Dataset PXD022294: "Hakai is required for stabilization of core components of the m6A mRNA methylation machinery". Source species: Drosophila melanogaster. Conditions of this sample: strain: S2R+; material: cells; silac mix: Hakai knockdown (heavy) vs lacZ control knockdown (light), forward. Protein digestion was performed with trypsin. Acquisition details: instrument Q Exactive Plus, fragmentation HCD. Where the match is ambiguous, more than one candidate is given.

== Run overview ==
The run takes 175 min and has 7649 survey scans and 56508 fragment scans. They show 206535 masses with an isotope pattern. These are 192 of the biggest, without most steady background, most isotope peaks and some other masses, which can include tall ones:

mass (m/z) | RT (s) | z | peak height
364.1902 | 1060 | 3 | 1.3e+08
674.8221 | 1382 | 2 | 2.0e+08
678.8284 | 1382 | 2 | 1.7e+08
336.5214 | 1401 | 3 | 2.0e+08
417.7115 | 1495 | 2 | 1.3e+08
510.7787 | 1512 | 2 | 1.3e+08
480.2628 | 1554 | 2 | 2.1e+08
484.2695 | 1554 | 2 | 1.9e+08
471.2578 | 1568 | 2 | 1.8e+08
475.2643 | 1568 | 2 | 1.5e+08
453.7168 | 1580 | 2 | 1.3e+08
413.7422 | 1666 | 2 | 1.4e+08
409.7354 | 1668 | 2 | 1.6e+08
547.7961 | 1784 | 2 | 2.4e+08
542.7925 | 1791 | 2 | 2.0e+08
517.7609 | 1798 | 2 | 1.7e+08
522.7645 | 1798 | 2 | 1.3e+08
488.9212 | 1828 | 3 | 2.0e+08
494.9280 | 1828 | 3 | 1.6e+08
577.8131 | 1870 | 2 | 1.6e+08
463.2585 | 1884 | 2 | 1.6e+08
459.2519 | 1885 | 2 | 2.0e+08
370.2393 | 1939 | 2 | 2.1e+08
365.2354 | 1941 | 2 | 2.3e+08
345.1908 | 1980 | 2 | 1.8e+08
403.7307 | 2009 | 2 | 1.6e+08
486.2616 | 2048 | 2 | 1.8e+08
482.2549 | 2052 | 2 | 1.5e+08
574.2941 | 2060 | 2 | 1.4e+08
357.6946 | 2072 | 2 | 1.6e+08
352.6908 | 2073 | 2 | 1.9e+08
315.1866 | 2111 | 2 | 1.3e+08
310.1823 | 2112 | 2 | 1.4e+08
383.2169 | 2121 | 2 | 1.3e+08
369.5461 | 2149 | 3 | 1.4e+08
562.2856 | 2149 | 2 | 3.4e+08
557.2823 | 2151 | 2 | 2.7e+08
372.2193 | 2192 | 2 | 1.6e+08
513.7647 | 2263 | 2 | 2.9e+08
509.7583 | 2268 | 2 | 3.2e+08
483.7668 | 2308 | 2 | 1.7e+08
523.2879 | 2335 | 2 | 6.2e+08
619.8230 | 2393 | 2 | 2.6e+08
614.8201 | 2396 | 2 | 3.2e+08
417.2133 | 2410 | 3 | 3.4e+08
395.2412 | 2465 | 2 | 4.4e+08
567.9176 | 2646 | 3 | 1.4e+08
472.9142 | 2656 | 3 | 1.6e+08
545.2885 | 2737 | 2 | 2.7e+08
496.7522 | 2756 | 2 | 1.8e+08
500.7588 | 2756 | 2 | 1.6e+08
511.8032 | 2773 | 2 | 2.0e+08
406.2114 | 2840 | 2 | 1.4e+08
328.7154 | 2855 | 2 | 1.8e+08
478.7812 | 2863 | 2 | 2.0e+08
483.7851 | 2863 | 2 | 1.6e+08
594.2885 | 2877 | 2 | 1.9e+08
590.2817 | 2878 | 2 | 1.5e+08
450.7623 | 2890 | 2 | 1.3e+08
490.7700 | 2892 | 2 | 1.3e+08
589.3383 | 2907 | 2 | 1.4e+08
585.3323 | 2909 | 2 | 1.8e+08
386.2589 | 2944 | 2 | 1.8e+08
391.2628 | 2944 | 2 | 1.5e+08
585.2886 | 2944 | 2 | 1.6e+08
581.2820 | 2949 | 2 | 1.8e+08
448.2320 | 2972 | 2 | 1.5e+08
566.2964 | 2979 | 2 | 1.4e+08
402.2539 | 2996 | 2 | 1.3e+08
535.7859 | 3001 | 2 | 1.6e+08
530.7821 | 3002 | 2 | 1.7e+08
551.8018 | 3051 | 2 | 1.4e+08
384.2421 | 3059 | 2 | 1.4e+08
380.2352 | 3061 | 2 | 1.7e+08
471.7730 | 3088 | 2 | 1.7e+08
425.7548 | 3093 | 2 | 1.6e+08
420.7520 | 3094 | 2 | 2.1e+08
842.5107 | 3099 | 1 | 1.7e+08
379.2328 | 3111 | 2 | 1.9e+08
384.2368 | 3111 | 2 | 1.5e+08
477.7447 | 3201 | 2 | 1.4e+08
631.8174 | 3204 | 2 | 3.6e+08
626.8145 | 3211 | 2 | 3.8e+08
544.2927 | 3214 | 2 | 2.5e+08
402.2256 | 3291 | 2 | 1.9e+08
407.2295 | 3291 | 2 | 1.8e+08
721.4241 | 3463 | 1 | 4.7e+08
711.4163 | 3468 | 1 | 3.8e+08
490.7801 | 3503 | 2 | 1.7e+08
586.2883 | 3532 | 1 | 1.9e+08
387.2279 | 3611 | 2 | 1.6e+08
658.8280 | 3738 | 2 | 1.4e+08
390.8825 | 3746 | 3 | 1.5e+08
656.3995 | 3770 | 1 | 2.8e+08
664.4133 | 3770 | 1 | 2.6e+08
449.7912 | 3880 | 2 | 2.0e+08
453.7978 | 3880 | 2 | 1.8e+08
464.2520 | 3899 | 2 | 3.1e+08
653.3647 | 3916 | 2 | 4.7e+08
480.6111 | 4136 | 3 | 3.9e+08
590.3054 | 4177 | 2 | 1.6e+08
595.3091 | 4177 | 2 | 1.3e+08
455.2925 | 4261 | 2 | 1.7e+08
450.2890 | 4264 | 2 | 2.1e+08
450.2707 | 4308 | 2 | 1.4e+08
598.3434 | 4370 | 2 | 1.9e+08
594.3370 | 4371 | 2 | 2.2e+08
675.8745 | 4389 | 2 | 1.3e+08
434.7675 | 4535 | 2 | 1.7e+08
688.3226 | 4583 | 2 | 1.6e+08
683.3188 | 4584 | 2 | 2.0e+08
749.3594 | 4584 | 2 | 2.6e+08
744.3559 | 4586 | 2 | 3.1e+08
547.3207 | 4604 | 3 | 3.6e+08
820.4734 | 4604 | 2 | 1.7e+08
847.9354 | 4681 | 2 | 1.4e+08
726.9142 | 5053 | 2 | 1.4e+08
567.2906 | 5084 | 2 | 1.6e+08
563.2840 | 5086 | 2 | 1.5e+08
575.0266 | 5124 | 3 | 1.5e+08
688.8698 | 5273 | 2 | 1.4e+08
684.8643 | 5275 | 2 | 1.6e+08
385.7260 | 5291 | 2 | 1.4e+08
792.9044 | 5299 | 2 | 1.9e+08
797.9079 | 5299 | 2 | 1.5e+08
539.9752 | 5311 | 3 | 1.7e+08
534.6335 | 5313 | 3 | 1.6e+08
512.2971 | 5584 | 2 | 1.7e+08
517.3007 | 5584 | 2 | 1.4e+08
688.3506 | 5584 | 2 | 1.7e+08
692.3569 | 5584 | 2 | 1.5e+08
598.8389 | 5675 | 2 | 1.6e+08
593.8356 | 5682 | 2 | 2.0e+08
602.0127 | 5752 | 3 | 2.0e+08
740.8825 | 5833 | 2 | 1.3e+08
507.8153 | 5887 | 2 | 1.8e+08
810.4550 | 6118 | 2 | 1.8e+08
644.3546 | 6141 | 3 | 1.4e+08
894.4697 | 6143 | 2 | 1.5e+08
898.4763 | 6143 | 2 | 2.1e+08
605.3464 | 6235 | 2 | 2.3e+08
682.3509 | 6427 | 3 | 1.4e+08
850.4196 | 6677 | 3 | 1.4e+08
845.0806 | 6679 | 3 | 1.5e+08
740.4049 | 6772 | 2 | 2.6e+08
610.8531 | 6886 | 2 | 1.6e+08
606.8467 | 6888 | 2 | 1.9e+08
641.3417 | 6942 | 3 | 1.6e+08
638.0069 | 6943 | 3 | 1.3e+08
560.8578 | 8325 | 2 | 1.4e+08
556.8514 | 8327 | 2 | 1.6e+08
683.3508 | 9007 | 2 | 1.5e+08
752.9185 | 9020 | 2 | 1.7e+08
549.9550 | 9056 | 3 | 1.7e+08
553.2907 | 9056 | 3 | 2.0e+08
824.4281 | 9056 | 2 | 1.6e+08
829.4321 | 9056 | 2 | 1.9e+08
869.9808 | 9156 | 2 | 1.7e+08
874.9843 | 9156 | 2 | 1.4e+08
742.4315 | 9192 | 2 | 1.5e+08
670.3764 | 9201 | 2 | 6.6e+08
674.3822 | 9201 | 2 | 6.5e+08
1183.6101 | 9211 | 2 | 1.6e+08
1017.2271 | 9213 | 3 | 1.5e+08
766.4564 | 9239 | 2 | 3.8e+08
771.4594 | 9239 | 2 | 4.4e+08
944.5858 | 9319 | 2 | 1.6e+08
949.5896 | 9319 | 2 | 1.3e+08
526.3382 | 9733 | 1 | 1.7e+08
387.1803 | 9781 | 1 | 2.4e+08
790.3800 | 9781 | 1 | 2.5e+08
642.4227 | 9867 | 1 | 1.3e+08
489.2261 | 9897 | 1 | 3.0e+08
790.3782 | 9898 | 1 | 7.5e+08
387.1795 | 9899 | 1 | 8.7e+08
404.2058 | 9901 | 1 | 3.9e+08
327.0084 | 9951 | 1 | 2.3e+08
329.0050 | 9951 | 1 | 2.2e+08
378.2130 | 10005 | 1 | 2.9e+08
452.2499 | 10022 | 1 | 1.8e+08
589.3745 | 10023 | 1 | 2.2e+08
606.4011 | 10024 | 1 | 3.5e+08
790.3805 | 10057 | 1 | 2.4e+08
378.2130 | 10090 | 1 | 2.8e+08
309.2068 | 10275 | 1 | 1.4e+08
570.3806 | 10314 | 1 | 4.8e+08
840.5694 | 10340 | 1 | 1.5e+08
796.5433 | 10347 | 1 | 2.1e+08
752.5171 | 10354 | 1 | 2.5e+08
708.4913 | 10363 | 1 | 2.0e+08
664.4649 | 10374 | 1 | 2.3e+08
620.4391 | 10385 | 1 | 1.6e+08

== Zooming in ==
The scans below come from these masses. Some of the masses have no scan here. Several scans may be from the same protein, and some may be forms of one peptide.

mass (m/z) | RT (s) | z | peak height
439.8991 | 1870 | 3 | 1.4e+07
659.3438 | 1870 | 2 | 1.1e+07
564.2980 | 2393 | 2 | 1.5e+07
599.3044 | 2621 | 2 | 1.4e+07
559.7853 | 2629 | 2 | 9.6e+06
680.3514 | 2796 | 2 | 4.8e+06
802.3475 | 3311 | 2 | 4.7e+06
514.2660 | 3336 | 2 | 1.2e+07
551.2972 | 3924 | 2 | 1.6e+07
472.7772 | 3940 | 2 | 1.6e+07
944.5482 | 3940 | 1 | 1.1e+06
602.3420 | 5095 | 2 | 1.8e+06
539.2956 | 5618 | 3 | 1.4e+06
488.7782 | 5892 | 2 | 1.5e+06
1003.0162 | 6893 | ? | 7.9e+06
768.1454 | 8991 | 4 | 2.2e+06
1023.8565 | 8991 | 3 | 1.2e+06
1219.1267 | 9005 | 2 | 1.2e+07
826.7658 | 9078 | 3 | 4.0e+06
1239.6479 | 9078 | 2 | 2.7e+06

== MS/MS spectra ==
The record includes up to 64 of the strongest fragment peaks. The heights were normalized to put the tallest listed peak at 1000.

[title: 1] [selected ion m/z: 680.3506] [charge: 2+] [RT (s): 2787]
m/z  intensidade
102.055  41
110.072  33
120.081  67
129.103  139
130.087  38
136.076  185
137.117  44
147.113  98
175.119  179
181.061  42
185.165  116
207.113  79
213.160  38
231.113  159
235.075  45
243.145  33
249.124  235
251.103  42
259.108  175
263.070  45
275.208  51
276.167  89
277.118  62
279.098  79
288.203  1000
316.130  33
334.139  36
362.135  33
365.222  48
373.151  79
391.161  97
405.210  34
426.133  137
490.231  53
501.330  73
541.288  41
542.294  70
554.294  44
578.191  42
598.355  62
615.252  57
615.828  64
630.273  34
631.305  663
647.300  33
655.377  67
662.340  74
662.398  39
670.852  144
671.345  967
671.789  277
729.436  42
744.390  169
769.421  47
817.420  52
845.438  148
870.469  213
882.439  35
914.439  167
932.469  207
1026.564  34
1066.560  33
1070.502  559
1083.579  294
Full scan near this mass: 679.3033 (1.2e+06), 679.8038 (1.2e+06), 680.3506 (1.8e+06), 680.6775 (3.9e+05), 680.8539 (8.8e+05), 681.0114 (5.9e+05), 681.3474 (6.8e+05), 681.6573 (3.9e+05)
Suggested sequence: [Acetyl]-SFGGVTNGPPEKK (confidence 80%)
Fragment ions: 102.055 [a1]; 120.081 [F immonium]; 129.103 [y1-18]; 130.087 [y1-17]; 147.113 [y1]; 249.124 [a2]; 259.108 [b2-18]; 275.208 [y2]; 277.118 [b2]; 316.130 [b3-18]; 334.139 [b3]; 373.151 [b4-18]; 391.161 [b4]; 490.231 [b5]; 542.294 [y11^2+]; 598.355 [y5]; 615.828 [y12^2+]; 655.377 [y6]; 671.345 [precursor-18^2+]; 769.421 [y7]; 870.469 [y8]; 1026.564 [y10]; 1066.560 [y11-17]; 1083.579 [y11]

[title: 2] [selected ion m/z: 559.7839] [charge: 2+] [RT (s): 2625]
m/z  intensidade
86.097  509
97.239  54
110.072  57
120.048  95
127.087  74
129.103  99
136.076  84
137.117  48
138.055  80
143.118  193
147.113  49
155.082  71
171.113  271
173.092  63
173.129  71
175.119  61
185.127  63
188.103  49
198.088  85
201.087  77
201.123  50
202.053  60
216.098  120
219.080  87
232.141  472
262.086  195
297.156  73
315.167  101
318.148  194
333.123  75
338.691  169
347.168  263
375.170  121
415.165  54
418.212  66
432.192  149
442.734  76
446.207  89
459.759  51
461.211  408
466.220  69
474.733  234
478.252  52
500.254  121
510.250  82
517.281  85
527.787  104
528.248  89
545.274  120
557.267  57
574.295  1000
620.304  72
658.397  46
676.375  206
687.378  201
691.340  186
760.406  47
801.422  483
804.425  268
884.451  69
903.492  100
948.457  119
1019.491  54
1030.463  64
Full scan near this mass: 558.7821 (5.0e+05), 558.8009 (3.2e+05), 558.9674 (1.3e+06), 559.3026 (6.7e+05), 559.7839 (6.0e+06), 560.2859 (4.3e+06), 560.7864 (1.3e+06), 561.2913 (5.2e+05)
Suggested sequence: VAM[Oxidation]NILNN[Deamidated]GR (confidence 99%)
Fragment ions: 86.097 [L/I immonium]; 143.118 [a2]; 171.113 [b2]; 175.119 [y1]; 219.080 [internal AM[Oxidation]]; 232.141 [y2]; 262.086 [internal M[Oxidation]N]; 318.148 [b3]; 333.123 [internal AM[Oxidation]N]; 347.168 [y3]; 375.170 [internal M[Oxidation]NI]; 415.165 [b4-17]; 432.192 [b4]; 442.734 [y8-64^2+]; 446.207 [internal AM[Oxidation]NI]; 461.211 [y4]; 466.220 [y8-17^2+]; 474.733 [y8^2+]; 478.252 [y9-64^2+]; 510.250 [y9^2+]; 517.281 [a5]; 527.787 [precursor-64^2+]; 528.248 [b5-17]; 545.274 [b5]; 557.267 [y5-17]; 574.295 [y5]; 687.378 [y6]; 801.422 [y7]; 948.457 [y8]; 1019.491 [y9]

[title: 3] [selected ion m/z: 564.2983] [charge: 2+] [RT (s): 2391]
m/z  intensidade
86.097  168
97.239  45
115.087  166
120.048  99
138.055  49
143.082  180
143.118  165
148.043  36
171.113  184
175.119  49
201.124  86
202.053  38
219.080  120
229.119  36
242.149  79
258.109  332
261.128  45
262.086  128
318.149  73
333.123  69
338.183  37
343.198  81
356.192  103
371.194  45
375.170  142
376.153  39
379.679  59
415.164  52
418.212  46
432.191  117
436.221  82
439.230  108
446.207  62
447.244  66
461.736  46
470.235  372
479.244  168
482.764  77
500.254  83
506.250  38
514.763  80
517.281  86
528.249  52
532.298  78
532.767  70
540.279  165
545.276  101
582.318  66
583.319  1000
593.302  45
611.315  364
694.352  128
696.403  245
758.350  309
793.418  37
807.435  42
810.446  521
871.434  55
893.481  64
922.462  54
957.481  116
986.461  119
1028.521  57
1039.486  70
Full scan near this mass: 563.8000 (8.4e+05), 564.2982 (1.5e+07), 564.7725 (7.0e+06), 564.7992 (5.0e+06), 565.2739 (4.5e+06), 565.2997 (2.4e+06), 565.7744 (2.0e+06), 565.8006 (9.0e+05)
Compared with scan 2, this peptide measures about 9.03 Da heavier. Shared peaks include scan 2's b2, b3, b4 and b5. Moved by the same mass: scan 2's y3 to 356.192, y4 to 470.235, y5 to 583.319, y6 to 696.403, y7 to 810.446.
Suggested sequence: VAM[Oxidation]NILNNGR[Label:13C(6)15N(4)] (confidence 99%)
Fragment ions: 86.097 [L/I immonium]; 143.118 [a2]; 171.113 [b2]; 219.080 [internal AM[Oxidation]]; 242.149 [y2]; 262.086 [internal M[Oxidation]N]; 318.149 [b3]; 333.123 [internal AM[Oxidation]N]; 338.183 [y3-18]; 356.192 [y3]; 375.170 [internal M[Oxidation]NI]; 415.164 [b4-17]; 432.191 [b4]; 446.207 [internal AM[Oxidation]NI]; 447.244 [y8-64^2+]; 470.235 [y4]; 479.244 [y8^2+]; 482.764 [y9-64^2+]; 506.250 [y9-17^2+]; 514.763 [y9^2+]; 517.281 [a5]; 528.249 [b5-17]; 532.298 [precursor-64^2+]; 545.276 [b5]; 583.319 [y5]; 696.403 [y6]; 793.418 [y7-17]; 810.446 [y7]; 893.481 [y8-64]; 957.481 [y8]; 1028.521 [y9]

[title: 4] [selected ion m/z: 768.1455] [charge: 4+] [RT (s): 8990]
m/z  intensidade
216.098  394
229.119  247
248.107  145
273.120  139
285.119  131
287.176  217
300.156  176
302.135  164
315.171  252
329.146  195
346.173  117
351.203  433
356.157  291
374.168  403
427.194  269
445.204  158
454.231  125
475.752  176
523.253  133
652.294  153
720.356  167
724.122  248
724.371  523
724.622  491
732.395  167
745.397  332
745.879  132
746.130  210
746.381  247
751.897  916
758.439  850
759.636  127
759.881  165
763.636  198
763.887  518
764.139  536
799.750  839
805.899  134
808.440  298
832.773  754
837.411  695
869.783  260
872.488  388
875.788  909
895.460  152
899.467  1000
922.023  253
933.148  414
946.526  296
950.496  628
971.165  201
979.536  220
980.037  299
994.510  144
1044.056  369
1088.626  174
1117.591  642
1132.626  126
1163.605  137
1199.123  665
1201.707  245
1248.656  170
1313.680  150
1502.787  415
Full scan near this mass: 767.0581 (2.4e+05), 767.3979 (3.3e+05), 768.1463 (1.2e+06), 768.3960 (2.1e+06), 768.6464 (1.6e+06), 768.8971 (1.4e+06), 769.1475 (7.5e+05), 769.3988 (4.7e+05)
Suggested sequence: ASNTAEVYFEDVKIPIENVLGKEGDGFK (confidence 99%)
Fragment ions: 216.098 [internal NT]; 229.119 [internal EV]; 273.120 [b3]; 300.156 [internal AEV]; 302.135 [internal TAE]; 346.173 [a4]; 351.203 [y3]; 356.157 [b4-18]; 374.168 [b4]; 427.194 [b5-18]; 445.204 [b5]; 454.231 [internal PIEN]; 475.752 [y9^2+]; 523.253 [y5]; 652.294 [y6]; 745.397 [y20^3+]; 751.897 [y14^2+]; 763.636 [precursor-18^4+]; 763.887 [precursor-17^4+]; 764.139 [precursor-17^4+ iso1]; 799.750 [y21^3+]; 808.440 [y15^2+]; 832.773 [y22^3+]; 837.411 [y8]; 872.488 [y16^2+]; 875.788 [y23^3+]; 899.467 [y24^3+]; 922.023 [y17^2+]; 933.148 [y25^3+]; 950.496 [y9]; 971.165 [y26^3+]; 979.536 [y18^2+]; 980.037 [y18^2+ iso1]; 1044.056 [y19^2+]; 1117.591 [y20^2+]; 1163.605 [y11]; 1199.123 [y21^2+]; 1248.656 [y22^2+]; 1502.787 [y14]

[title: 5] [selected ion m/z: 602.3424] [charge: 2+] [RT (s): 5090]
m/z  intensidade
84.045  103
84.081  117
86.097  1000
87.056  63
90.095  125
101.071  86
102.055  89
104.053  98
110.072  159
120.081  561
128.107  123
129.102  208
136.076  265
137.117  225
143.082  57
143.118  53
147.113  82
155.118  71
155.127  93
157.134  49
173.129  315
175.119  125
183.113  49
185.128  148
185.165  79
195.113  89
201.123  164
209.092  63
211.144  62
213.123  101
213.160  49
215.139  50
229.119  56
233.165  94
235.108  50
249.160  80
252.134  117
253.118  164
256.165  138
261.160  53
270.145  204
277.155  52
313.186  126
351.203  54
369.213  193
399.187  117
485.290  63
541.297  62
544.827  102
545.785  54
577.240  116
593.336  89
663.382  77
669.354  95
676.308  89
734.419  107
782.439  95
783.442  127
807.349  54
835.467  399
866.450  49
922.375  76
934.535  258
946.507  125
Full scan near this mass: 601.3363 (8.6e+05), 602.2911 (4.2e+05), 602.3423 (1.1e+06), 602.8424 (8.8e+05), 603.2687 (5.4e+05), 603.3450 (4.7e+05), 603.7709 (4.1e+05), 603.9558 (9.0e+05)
Suggested sequence: [Delta:H(2)C(2)]-DKVTAFIVER (confidence 70%)
Fragment ions: 84.045 [E-18 immonium]; 84.081 [K-17 immonium]; 86.097 [L/I immonium]; 102.055 [E immonium]; 120.081 [F immonium]; 173.129 [internal VT-28]; 175.119 [y1]; 183.113 [internal VT-18]; 185.165 [internal IV-28]; 201.123 [internal VT]; 213.160 [internal IV]; 229.119 [internal VE]; 233.165 [internal FI-28]; 252.134 [b2-18]; 253.118 [b2-17]; 261.160 [internal FI]; 270.145 [b2]; 351.203 [b3-18]; 369.213 [b3]; 541.297 [b5]; 593.336 [precursor-18^2+]; 663.382 [y5]; 734.419 [y6]; 783.442 [b7-18]; 835.467 [y7]; 934.535 [y8]

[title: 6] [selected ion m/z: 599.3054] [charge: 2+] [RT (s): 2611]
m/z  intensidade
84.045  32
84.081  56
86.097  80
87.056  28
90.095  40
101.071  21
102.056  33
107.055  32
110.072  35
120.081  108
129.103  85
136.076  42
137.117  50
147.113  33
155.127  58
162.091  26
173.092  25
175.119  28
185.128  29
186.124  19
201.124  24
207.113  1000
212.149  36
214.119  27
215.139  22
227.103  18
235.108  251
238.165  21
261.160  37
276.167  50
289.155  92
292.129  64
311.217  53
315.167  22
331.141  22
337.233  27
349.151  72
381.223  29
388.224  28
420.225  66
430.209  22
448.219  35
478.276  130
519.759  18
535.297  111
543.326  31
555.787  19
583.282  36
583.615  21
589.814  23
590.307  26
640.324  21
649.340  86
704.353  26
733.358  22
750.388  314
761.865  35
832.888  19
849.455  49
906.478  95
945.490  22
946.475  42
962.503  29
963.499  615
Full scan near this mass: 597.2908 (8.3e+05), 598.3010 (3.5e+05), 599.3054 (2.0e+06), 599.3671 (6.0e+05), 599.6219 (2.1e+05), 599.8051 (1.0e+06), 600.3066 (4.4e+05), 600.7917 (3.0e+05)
Suggested sequence: SFGGVTNGPPEK[Label:13C(6)15N(2)] (confidence 99%)
Fragment ions: 84.045 [E-18 immonium]; 87.056 [N immonium]; 102.056 [E immonium]; 120.081 [F immonium]; 137.117 [y1-18]; 155.127 [y1]; 201.124 [internal VT]; 207.113 [a2]; 214.119 [internal GGV]; 227.103 [internal PE]; 235.108 [b2]; 292.129 [b3]; 315.167 [internal VTN]; 331.141 [b4-18]; 349.151 [b4]; 381.223 [y3]; 420.225 [a5]; 430.209 [b5-18]; 448.219 [b5]; 478.276 [y4]; 535.297 [y5]; 555.787 [y11^2+]; 649.340 [y6]; 733.358 [y7-17]; 750.388 [y7]; 849.455 [y8]; 906.478 [y9]; 945.490 [y10-18]; 946.475 [y10-17]; 963.499 [y10]

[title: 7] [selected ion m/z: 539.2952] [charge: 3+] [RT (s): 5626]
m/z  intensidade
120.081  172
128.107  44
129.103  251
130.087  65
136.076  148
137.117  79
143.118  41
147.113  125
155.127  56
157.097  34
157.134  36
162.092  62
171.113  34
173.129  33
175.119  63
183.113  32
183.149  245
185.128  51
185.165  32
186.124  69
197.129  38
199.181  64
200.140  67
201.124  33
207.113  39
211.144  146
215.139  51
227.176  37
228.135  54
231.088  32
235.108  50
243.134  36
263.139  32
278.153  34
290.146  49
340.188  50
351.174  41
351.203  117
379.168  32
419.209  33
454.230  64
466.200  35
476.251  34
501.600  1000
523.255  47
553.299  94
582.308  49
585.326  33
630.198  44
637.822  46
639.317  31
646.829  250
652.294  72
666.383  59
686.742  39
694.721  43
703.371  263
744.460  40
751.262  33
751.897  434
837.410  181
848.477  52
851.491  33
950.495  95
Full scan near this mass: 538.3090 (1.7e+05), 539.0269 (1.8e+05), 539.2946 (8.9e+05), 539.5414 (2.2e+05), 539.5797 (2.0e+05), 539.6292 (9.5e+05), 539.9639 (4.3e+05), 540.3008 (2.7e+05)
Relative to scan 4, the neutral mass is about 1453.69 Da lighter. The peaks in common include that scan's y3, y5, y6, y8, y9 and y14^2+.
Suggested sequence: IPIENVLGKEGDGFK (confidence 99%)
Fragment ions: 120.081 [F immonium]; 129.103 [y1-18]; 130.087 [y1-17]; 143.118 [internal LG-28]; 147.113 [y1]; 171.113 [internal LG]; 183.149 [a2]; 186.124 [internal GK]; 211.144 [b2]; 215.139 [internal IE-28]; 243.134 [internal IE]; 340.188 [internal PIE]; 351.203 [y3]; 419.209 [y8^2+]; 454.230 [internal PIEN]; 501.600 [y14^3+]; 523.255 [y5]; 553.299 [internal PIENV]; 582.308 [y11^2+]; 637.822 [y12-18^2+]; 646.829 [y12^2+]; 652.294 [y6]; 666.383 [b6]; 703.371 [y13^2+]; 751.897 [y14^2+]; 837.410 [y8]; 950.495 [y9]

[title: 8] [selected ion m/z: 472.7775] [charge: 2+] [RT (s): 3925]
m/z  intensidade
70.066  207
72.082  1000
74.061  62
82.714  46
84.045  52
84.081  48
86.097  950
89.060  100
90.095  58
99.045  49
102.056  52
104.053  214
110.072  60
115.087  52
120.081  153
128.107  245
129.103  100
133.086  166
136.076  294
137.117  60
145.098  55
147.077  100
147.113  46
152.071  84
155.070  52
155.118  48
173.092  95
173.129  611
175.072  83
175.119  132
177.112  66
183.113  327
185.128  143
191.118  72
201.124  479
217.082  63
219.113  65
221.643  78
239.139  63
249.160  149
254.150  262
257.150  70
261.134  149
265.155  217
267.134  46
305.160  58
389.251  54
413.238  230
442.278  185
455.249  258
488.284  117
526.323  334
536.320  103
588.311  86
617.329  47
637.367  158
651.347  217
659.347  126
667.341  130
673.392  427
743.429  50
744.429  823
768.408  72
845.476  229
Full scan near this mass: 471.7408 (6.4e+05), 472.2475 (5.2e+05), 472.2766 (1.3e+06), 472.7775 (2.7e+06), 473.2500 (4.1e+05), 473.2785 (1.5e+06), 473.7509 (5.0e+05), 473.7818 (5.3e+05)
Suggested sequence: VTAFIVER[Label:13C(6)15N(4)] (confidence 99%)
Fragment ions: 72.082 [V immonium]; 74.061 [T immonium]; 84.045 [E-18 immonium]; 86.097 [L/I immonium]; 102.056 [E immonium]; 120.081 [F immonium]; 145.098 [internal TA-28]; 173.092 [internal TA]; 173.129 [a2]; 183.113 [b2-18]; 185.128 [y1]; 191.118 [internal AF-28]; 201.124 [b2]; 219.113 [internal AF]; 254.150 [b3-18]; 413.238 [y3]; 526.323 [y4]; 673.392 [y5]; 744.429 [y6]; 845.476 [y7]

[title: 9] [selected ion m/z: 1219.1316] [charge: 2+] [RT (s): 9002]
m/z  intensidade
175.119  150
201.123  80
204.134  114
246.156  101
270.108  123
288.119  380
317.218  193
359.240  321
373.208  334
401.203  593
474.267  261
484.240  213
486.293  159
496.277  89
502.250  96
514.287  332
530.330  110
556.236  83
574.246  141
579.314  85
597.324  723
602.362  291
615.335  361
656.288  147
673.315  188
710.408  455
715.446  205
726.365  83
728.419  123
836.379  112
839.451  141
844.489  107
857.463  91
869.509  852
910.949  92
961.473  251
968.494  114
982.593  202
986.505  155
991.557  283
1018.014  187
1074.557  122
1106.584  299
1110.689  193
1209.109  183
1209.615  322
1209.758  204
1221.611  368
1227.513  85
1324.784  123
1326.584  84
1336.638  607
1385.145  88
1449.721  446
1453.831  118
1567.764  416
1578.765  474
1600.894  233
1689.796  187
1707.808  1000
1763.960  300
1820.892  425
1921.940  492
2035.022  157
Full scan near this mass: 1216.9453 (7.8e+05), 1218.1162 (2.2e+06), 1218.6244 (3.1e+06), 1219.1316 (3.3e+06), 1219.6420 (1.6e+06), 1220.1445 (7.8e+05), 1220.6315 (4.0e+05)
Suggested sequence: ASNTAEVYFEDVKIPIENVLGK at M+1 (confidence 90%)
Fragment ions: 204.134 [y2]; 317.218 [y3]; 401.203 [internal TAEV]; 530.330 [y5]; 556.236 [b6-18]; 574.246 [b6]; 656.288 [b7-17]; 673.315 [b7]; 836.379 [b8]; 869.509 [y8]; 982.593 [y9]; 1110.689 [y10]; 1209.758 [y11]; 1227.513 [b11]; 1324.784 [y12]; 1326.584 [b12]; 1453.831 [y13]; 1567.764 [b14]; 1600.894 [y14]; 1763.960 [y15]

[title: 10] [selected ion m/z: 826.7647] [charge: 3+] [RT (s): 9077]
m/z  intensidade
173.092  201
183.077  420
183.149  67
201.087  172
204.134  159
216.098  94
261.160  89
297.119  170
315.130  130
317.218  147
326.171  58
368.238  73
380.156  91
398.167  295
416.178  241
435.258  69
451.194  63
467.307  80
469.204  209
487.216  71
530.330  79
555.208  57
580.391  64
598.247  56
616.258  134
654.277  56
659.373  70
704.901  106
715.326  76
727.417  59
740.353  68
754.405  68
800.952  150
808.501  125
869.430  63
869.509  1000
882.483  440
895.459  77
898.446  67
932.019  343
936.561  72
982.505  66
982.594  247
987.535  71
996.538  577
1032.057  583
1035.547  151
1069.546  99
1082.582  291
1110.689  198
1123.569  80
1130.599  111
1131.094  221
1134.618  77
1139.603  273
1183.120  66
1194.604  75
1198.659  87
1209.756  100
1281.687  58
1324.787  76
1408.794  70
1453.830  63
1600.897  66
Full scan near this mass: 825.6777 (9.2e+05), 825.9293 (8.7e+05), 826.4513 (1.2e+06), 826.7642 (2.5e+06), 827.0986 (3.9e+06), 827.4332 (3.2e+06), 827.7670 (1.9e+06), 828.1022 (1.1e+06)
Suggested sequence: [Acetyl]-ASNTAEVYFEDVKIPIENVLGK (confidence 90%)
Fragment ions: 173.092 [a2]; 183.077 [b2-18]; 201.087 [b2]; 204.134 [y2]; 216.098 [internal NT]; 297.119 [b3-18]; 315.130 [b3]; 317.218 [y3]; 398.167 [b4-18]; 416.178 [b4]; 435.258 [y8^2+]; 469.204 [b5-18]; 487.216 [b5]; 530.330 [y5]; 555.208 [internal YFED]; 598.247 [b6-18]; 616.258 [b6]; 659.373 [y6]; 715.326 [b7]; 727.417 [y13^2+]; 800.952 [y14^2+]; 869.509 [y8]; 882.483 [y15^2+]; 932.019 [y16^2+]; 982.594 [y9]; 987.535 [y17-18^2+]; 996.538 [y17^2+]; 1032.057 [y18^2+]; 1082.582 [y19^2+]; 1110.689 [y10]; 1130.599 [y20-18^2+]; 1131.094 [y20-17^2+]; 1139.603 [y20^2+]; 1183.120 [y21^2+]; 1209.756 [y11]; 1324.787 [y12]; 1453.830 [y13]; 1600.897 [y14]

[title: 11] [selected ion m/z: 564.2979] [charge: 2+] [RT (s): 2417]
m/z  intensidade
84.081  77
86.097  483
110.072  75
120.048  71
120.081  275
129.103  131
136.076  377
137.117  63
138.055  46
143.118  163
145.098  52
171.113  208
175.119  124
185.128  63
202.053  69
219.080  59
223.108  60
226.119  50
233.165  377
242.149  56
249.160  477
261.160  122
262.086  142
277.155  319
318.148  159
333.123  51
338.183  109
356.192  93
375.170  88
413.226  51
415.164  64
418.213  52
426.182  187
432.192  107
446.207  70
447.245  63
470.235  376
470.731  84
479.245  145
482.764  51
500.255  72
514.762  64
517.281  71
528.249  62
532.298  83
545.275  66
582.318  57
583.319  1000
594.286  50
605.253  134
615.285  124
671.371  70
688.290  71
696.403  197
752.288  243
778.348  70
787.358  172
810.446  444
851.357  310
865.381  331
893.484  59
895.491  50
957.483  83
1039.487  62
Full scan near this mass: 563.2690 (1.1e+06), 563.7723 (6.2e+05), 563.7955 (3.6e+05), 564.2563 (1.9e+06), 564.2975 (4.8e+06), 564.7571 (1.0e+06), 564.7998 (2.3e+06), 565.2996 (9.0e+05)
The same precursor as scan 3 and at about the same time. The peaks in common include that scan's y3, y4, y5, y6, y7, y8, y8^2+ and y9^2+.
Suggested sequence: VAM[Oxidation]NILNNGR[Label:13C(6)15N(4)] (confidence 99%)
Fragment ions: 86.097 [L/I immonium]; 143.118 [a2]; 171.113 [b2]; 185.128 [y1]; 219.080 [internal AM[Oxidation]]; 242.149 [y2]; 262.086 [internal M[Oxidation]N]; 318.148 [b3]; 333.123 [internal AM[Oxidation]N]; 338.183 [y3-18]; 356.192 [y3]; 375.170 [internal M[Oxidation]NI]; 415.164 [b4-17]; 432.192 [b4]; 446.207 [internal AM[Oxidation]NI]; 447.245 [y8-64^2+]; 470.235 [y4]; 470.731 [y8-17^2+]; 479.245 [y8^2+]; 482.764 [y9-64^2+]; 514.762 [y9^2+]; 517.281 [a5]; 528.249 [b5-17]; 532.298 [precursor-64^2+]; 545.275 [b5]; 583.319 [y5]; 696.403 [y6]; 810.446 [y7]; 893.484 [y8-64]; 957.483 [y8]

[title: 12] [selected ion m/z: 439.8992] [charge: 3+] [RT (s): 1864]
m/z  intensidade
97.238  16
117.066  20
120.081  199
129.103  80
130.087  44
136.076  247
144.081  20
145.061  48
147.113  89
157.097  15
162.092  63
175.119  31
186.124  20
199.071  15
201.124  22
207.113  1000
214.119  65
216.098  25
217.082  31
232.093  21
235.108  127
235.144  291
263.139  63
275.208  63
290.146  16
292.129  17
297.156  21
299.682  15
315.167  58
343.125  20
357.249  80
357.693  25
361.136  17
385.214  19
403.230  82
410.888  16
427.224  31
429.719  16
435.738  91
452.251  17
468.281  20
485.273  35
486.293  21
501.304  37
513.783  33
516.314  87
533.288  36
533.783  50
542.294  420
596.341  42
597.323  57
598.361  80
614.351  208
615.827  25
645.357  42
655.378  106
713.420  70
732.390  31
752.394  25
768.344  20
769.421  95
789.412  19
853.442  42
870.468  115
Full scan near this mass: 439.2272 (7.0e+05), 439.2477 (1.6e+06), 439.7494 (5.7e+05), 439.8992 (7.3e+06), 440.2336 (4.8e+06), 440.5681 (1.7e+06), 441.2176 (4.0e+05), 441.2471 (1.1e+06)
Against scan 6, this peptide measures about 120.08 Da heavier. The peaks in common include scan 6's b2 and b3. Moved by the same mass: scan 6's y1 to 275.208 (y2 here), y3 to 501.304 (y4 here), y4 to 598.361 (y5 here), y5 to 655.378 (y6 here), y6 to 769.421 (y7 here).
Suggested sequence: SFGGVTNGPPEKK (confidence 99%)
Fragment ions: 120.081 [F immonium]; 129.103 [y1-18]; 130.087 [y1-17]; 147.113 [y1]; 157.097 [internal GV]; 201.124 [internal VT]; 207.113 [a2]; 214.119 [internal GGV]; 216.098 [internal TN]; 235.108 [b2]; 275.208 [y2]; 292.129 [b3]; 297.156 [internal VTN-18]; 299.682 [y5^2+]; 315.167 [internal VTN]; 385.214 [y7^2+]; 410.888 [y12^3+]; 427.224 [y8-17^2+]; 435.738 [y8^2+]; 452.251 [internal PPEK]; 485.273 [y9^2+]; 501.304 [y4]; 513.783 [y10^2+]; 533.288 [y11-18^2+]; 533.783 [y11-17^2+]; 542.294 [y11^2+]; 598.361 [y5]; 615.827 [y12^2+]; 655.378 [y6]; 752.394 [y7-17]; 769.421 [y7]; 853.442 [y8-17]; 870.468 [y8]
Further peaks fit a co-eluting peptide: YVQEPIK (2+), giving 263.139 [b2]; 357.249 [y3]; 486.293 [y4]; 614.351 [y5]; 713.420 [y6]

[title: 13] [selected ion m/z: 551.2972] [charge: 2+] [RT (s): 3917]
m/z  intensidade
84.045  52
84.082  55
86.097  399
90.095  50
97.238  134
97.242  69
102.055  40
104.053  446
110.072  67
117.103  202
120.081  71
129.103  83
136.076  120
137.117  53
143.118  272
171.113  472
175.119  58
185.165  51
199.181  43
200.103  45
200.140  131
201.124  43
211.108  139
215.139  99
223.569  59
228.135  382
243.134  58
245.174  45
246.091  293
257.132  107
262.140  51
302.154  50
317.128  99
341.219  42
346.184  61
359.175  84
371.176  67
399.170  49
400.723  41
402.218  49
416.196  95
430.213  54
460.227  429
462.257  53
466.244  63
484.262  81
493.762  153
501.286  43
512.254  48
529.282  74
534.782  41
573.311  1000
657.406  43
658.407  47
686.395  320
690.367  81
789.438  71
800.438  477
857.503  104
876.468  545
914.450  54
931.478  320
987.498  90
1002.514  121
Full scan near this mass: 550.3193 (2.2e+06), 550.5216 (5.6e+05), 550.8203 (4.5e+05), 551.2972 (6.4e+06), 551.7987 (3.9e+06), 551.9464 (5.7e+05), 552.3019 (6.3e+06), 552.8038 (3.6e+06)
Relative to scan 2, the neutral mass is about 16.97 Da lighter. The peaks in common include scan 2's b2 and y1. Moved by the same mass, divided by the ion's charge: scan 2's y8 to 931.478, y8^2+ to 466.244, y9 to 1002.514.
Suggested sequence: VAMNILNNGR (confidence 99%)
Fragment ions: 86.097 [L/I immonium]; 104.053 [M immonium]; 143.118 [a2]; 171.113 [b2]; 175.119 [y1]; 200.140 [internal NI-28]; 228.135 [internal NI]; 246.091 [internal MN]; 302.154 [b3]; 317.128 [internal AMN]; 341.219 [internal NIL]; 346.184 [y3]; 359.175 [internal MNI]; 399.170 [b4-17]; 400.723 [y7^2+]; 416.196 [b4]; 430.213 [internal AMNI]; 460.227 [y4]; 466.244 [y8^2+]; 501.286 [a5]; 512.254 [b5-17]; 529.282 [b5]; 573.311 [y5]; 686.395 [y6]; 800.438 [y7]; 914.450 [y8-17]; 931.478 [y8]; 1002.514 [y9]

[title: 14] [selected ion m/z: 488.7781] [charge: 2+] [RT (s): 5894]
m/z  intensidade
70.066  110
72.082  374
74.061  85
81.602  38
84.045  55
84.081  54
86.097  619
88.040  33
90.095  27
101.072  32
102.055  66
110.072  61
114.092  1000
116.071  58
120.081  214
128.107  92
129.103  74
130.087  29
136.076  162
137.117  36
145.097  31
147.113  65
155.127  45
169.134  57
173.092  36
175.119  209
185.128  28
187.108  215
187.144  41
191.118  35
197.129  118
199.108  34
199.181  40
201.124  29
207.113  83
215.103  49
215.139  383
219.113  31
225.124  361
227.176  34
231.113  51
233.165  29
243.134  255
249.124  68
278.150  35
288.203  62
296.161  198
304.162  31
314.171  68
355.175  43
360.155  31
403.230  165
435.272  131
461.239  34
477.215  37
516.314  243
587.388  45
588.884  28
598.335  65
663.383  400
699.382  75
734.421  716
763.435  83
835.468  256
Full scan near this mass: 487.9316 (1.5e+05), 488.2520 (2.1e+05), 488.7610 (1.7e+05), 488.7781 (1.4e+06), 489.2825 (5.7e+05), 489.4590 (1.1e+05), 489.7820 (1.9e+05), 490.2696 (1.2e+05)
Suggested sequence: [Acetyl]-VTAFIVER (confidence 85%)
Fragment ions: 72.082 [V immonium]; 74.061 [T immonium]; 84.045 [E-18 immonium]; 86.097 [L/I immonium]; 102.055 [E immonium]; 114.092 [a1]; 120.081 [F immonium]; 145.097 [internal TA-28]; 173.092 [internal TA]; 175.119 [y1]; 191.118 [internal AF-28]; 215.139 [a2]; 219.113 [internal AF]; 225.124 [b2-18]; 243.134 [b2]; 296.161 [b3-18]; 304.162 [y2]; 314.171 [b3]; 403.230 [y3]; 461.239 [b4]; 516.314 [y4]; 663.383 [y5]; 734.421 [y6]; 835.468 [y7]

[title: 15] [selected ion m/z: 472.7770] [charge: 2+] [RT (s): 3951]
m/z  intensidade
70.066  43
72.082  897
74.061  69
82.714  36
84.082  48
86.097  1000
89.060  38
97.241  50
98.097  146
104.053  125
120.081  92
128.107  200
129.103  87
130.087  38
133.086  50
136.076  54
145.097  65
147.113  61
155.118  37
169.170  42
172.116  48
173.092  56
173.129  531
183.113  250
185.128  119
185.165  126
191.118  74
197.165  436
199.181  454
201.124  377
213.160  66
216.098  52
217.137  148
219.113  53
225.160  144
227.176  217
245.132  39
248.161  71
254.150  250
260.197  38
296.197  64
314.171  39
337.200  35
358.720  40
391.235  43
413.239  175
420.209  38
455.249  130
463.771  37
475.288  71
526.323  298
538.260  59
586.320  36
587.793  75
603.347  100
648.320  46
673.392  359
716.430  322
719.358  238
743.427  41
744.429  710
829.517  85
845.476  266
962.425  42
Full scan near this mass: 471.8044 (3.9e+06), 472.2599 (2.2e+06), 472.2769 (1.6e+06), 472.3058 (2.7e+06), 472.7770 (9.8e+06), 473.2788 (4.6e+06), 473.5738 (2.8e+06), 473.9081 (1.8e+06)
The same precursor as scan 8 and at about the same time. The peaks in common include scan 8's b2, y1, y3, y4, y5, y6 and y7.
Suggested sequence: VTAFIVER[Label:13C(6)15N(4)] (confidence 99%)
Fragment ions: 72.082 [V immonium]; 74.061 [T immonium]; 86.097 [L/I immonium]; 120.081 [F immonium]; 145.097 [internal TA-28]; 173.092 [internal TA]; 173.129 [a2]; 183.113 [b2-18]; 185.128 [y1]; 185.165 [internal IV-28]; 191.118 [internal AF-28]; 201.124 [b2]; 213.160 [internal IV]; 219.113 [internal AF]; 254.150 [b3-18]; 314.171 [y2]; 337.200 [y5^2+]; 413.239 [y3]; 463.771 [precursor-18^2+]; 526.323 [y4]; 673.392 [y5]; 744.429 [y6]; 845.476 [y7]

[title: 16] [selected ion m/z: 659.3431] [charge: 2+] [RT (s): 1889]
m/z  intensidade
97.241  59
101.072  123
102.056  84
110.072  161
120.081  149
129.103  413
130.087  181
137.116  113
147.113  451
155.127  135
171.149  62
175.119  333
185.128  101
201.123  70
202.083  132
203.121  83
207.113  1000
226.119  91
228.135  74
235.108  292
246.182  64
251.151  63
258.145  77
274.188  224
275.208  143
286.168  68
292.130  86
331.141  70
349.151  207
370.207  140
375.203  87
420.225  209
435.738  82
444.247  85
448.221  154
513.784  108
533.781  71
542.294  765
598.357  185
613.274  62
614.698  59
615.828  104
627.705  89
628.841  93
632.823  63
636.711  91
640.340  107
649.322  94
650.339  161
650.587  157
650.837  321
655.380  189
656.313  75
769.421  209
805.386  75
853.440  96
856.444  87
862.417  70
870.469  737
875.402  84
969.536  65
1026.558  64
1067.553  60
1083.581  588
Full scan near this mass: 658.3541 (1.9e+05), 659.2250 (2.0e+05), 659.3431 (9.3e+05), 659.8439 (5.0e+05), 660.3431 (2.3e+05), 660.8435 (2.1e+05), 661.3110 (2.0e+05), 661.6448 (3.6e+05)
The same neutral mass as scan 12, in a different charge state and at about the same time. Recurring here: scan 12's y5, y6, y7, y8, y8^2+, y10^2+, y11^2+ and y12^2+.
Suggested sequence: SFGGVTNGPPEKK (confidence 99%)
Fragment ions: 102.056 [E immonium]; 120.081 [F immonium]; 129.103 [y1-18]; 130.087 [y1-17]; 147.113 [y1]; 201.123 [internal VT]; 207.113 [a2]; 235.108 [b2]; 258.145 [internal EK]; 275.208 [y2]; 292.130 [b3]; 331.141 [b4-18]; 349.151 [b4]; 420.225 [a5]; 435.738 [y8^2+]; 448.221 [b5]; 513.784 [y10^2+]; 533.781 [y11-17^2+]; 542.294 [y11^2+]; 598.357 [y5]; 615.828 [y12^2+]; 650.339 [precursor-18^2+]; 650.837 [precursor-17^2+]; 655.380 [y6]; 769.421 [y7]; 853.440 [y8-17]; 870.469 [y8]; 969.536 [y9]; 1026.558 [y10]; 1083.581 [y11]

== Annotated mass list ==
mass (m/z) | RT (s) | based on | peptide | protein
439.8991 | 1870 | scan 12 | SFGGVTNGPPEKK | Very long-chain specific acyl-CoA dehydrogenase, mitochondrial (C9QPI7)
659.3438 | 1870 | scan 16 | SFGGVTNGPPEKK | Very long-chain specific acyl-CoA dehydrogenase, mitochondrial (C9QPI7)
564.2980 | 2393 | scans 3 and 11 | VAM[Oxidation]NILNNGR[Label:13C(6)15N(4)] | Very long-chain specific acyl-CoA dehydrogenase, mitochondrial (C9QPI7)
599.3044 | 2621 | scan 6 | SFGGVTNGPPEK[Label:13C(6)15N(2)] | Very long-chain specific acyl-CoA dehydrogenase, mitochondrial (C9QPI7)
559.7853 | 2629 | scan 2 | VAM[Oxidation]NILNN[Deamidated]GR | Very long-chain specific acyl-CoA dehydrogenase, mitochondrial (C9QPI7)
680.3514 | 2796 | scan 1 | [Acetyl]-SFGGVTNGPPEKK (uncertain) | Very long-chain specific acyl-CoA dehydrogenase, mitochondrial (C9QPI7), if the peptide is right
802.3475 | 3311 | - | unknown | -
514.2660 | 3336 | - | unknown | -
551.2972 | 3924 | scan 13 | VAMNILNNGR | Very long-chain specific acyl-CoA dehydrogenase, mitochondrial (C9QPI7)
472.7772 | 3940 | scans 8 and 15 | VTAFIVER[Label:13C(6)15N(4)] | Very long-chain specific acyl-CoA dehydrogenase, mitochondrial (C9QPI7)
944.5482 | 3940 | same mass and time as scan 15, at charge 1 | VTAFIVER[Label:13C(6)15N(4)] | Very long-chain specific acyl-CoA dehydrogenase, mitochondrial (C9QPI7)
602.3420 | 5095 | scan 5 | [Delta:H(2)C(2)]-DKVTAFIVER (uncertain) | Very long-chain specific acyl-CoA dehydrogenase, mitochondrial (C9QPI7), if the peptide is right
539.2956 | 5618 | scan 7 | IPIENVLGKEGDGFK | Very long-chain specific acyl-CoA dehydrogenase, mitochondrial (C9QPI7)
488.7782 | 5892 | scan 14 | [Acetyl]-VTAFIVER | Very long-chain specific acyl-CoA dehydrogenase, mitochondrial (C9QPI7)
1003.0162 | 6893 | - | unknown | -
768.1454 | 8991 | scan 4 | ASNTAEVYFEDVKIPIENVLGKEGDGFK | Very long-chain specific acyl-CoA dehydrogenase, mitochondrial (C9QPI7)
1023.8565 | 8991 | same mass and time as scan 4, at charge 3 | ASNTAEVYFEDVKIPIENVLGKEGDGFK | Very long-chain specific acyl-CoA dehydrogenase, mitochondrial (C9QPI7)
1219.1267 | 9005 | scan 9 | ASNTAEVYFEDVKIPIENVLGK at M+1 | Very long-chain specific acyl-CoA dehydrogenase, mitochondrial (C9QPI7)
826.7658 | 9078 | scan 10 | [Acetyl]-ASNTAEVYFEDVKIPIENVLGK | Very long-chain specific acyl-CoA dehydrogenase, mitochondrial (C9QPI7)
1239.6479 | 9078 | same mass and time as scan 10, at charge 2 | [Acetyl]-ASNTAEVYFEDVKIPIENVLGK | Very long-chain specific acyl-CoA dehydrogenase, mitochondrial (C9QPI7)

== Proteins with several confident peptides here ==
- Scans 2, 3, 4, 6, 7, 8, 9, 10, 11, 12, 13, 14, 15 and 16: 7 peptides of Very long-chain specific acyl-CoA dehydrogenase, mitochondrial (CG7461-RB, C9QPI7). These scans cover residues 269-289 and 294-331 of its 644 residues. Scans 1 and 5 may belong here too.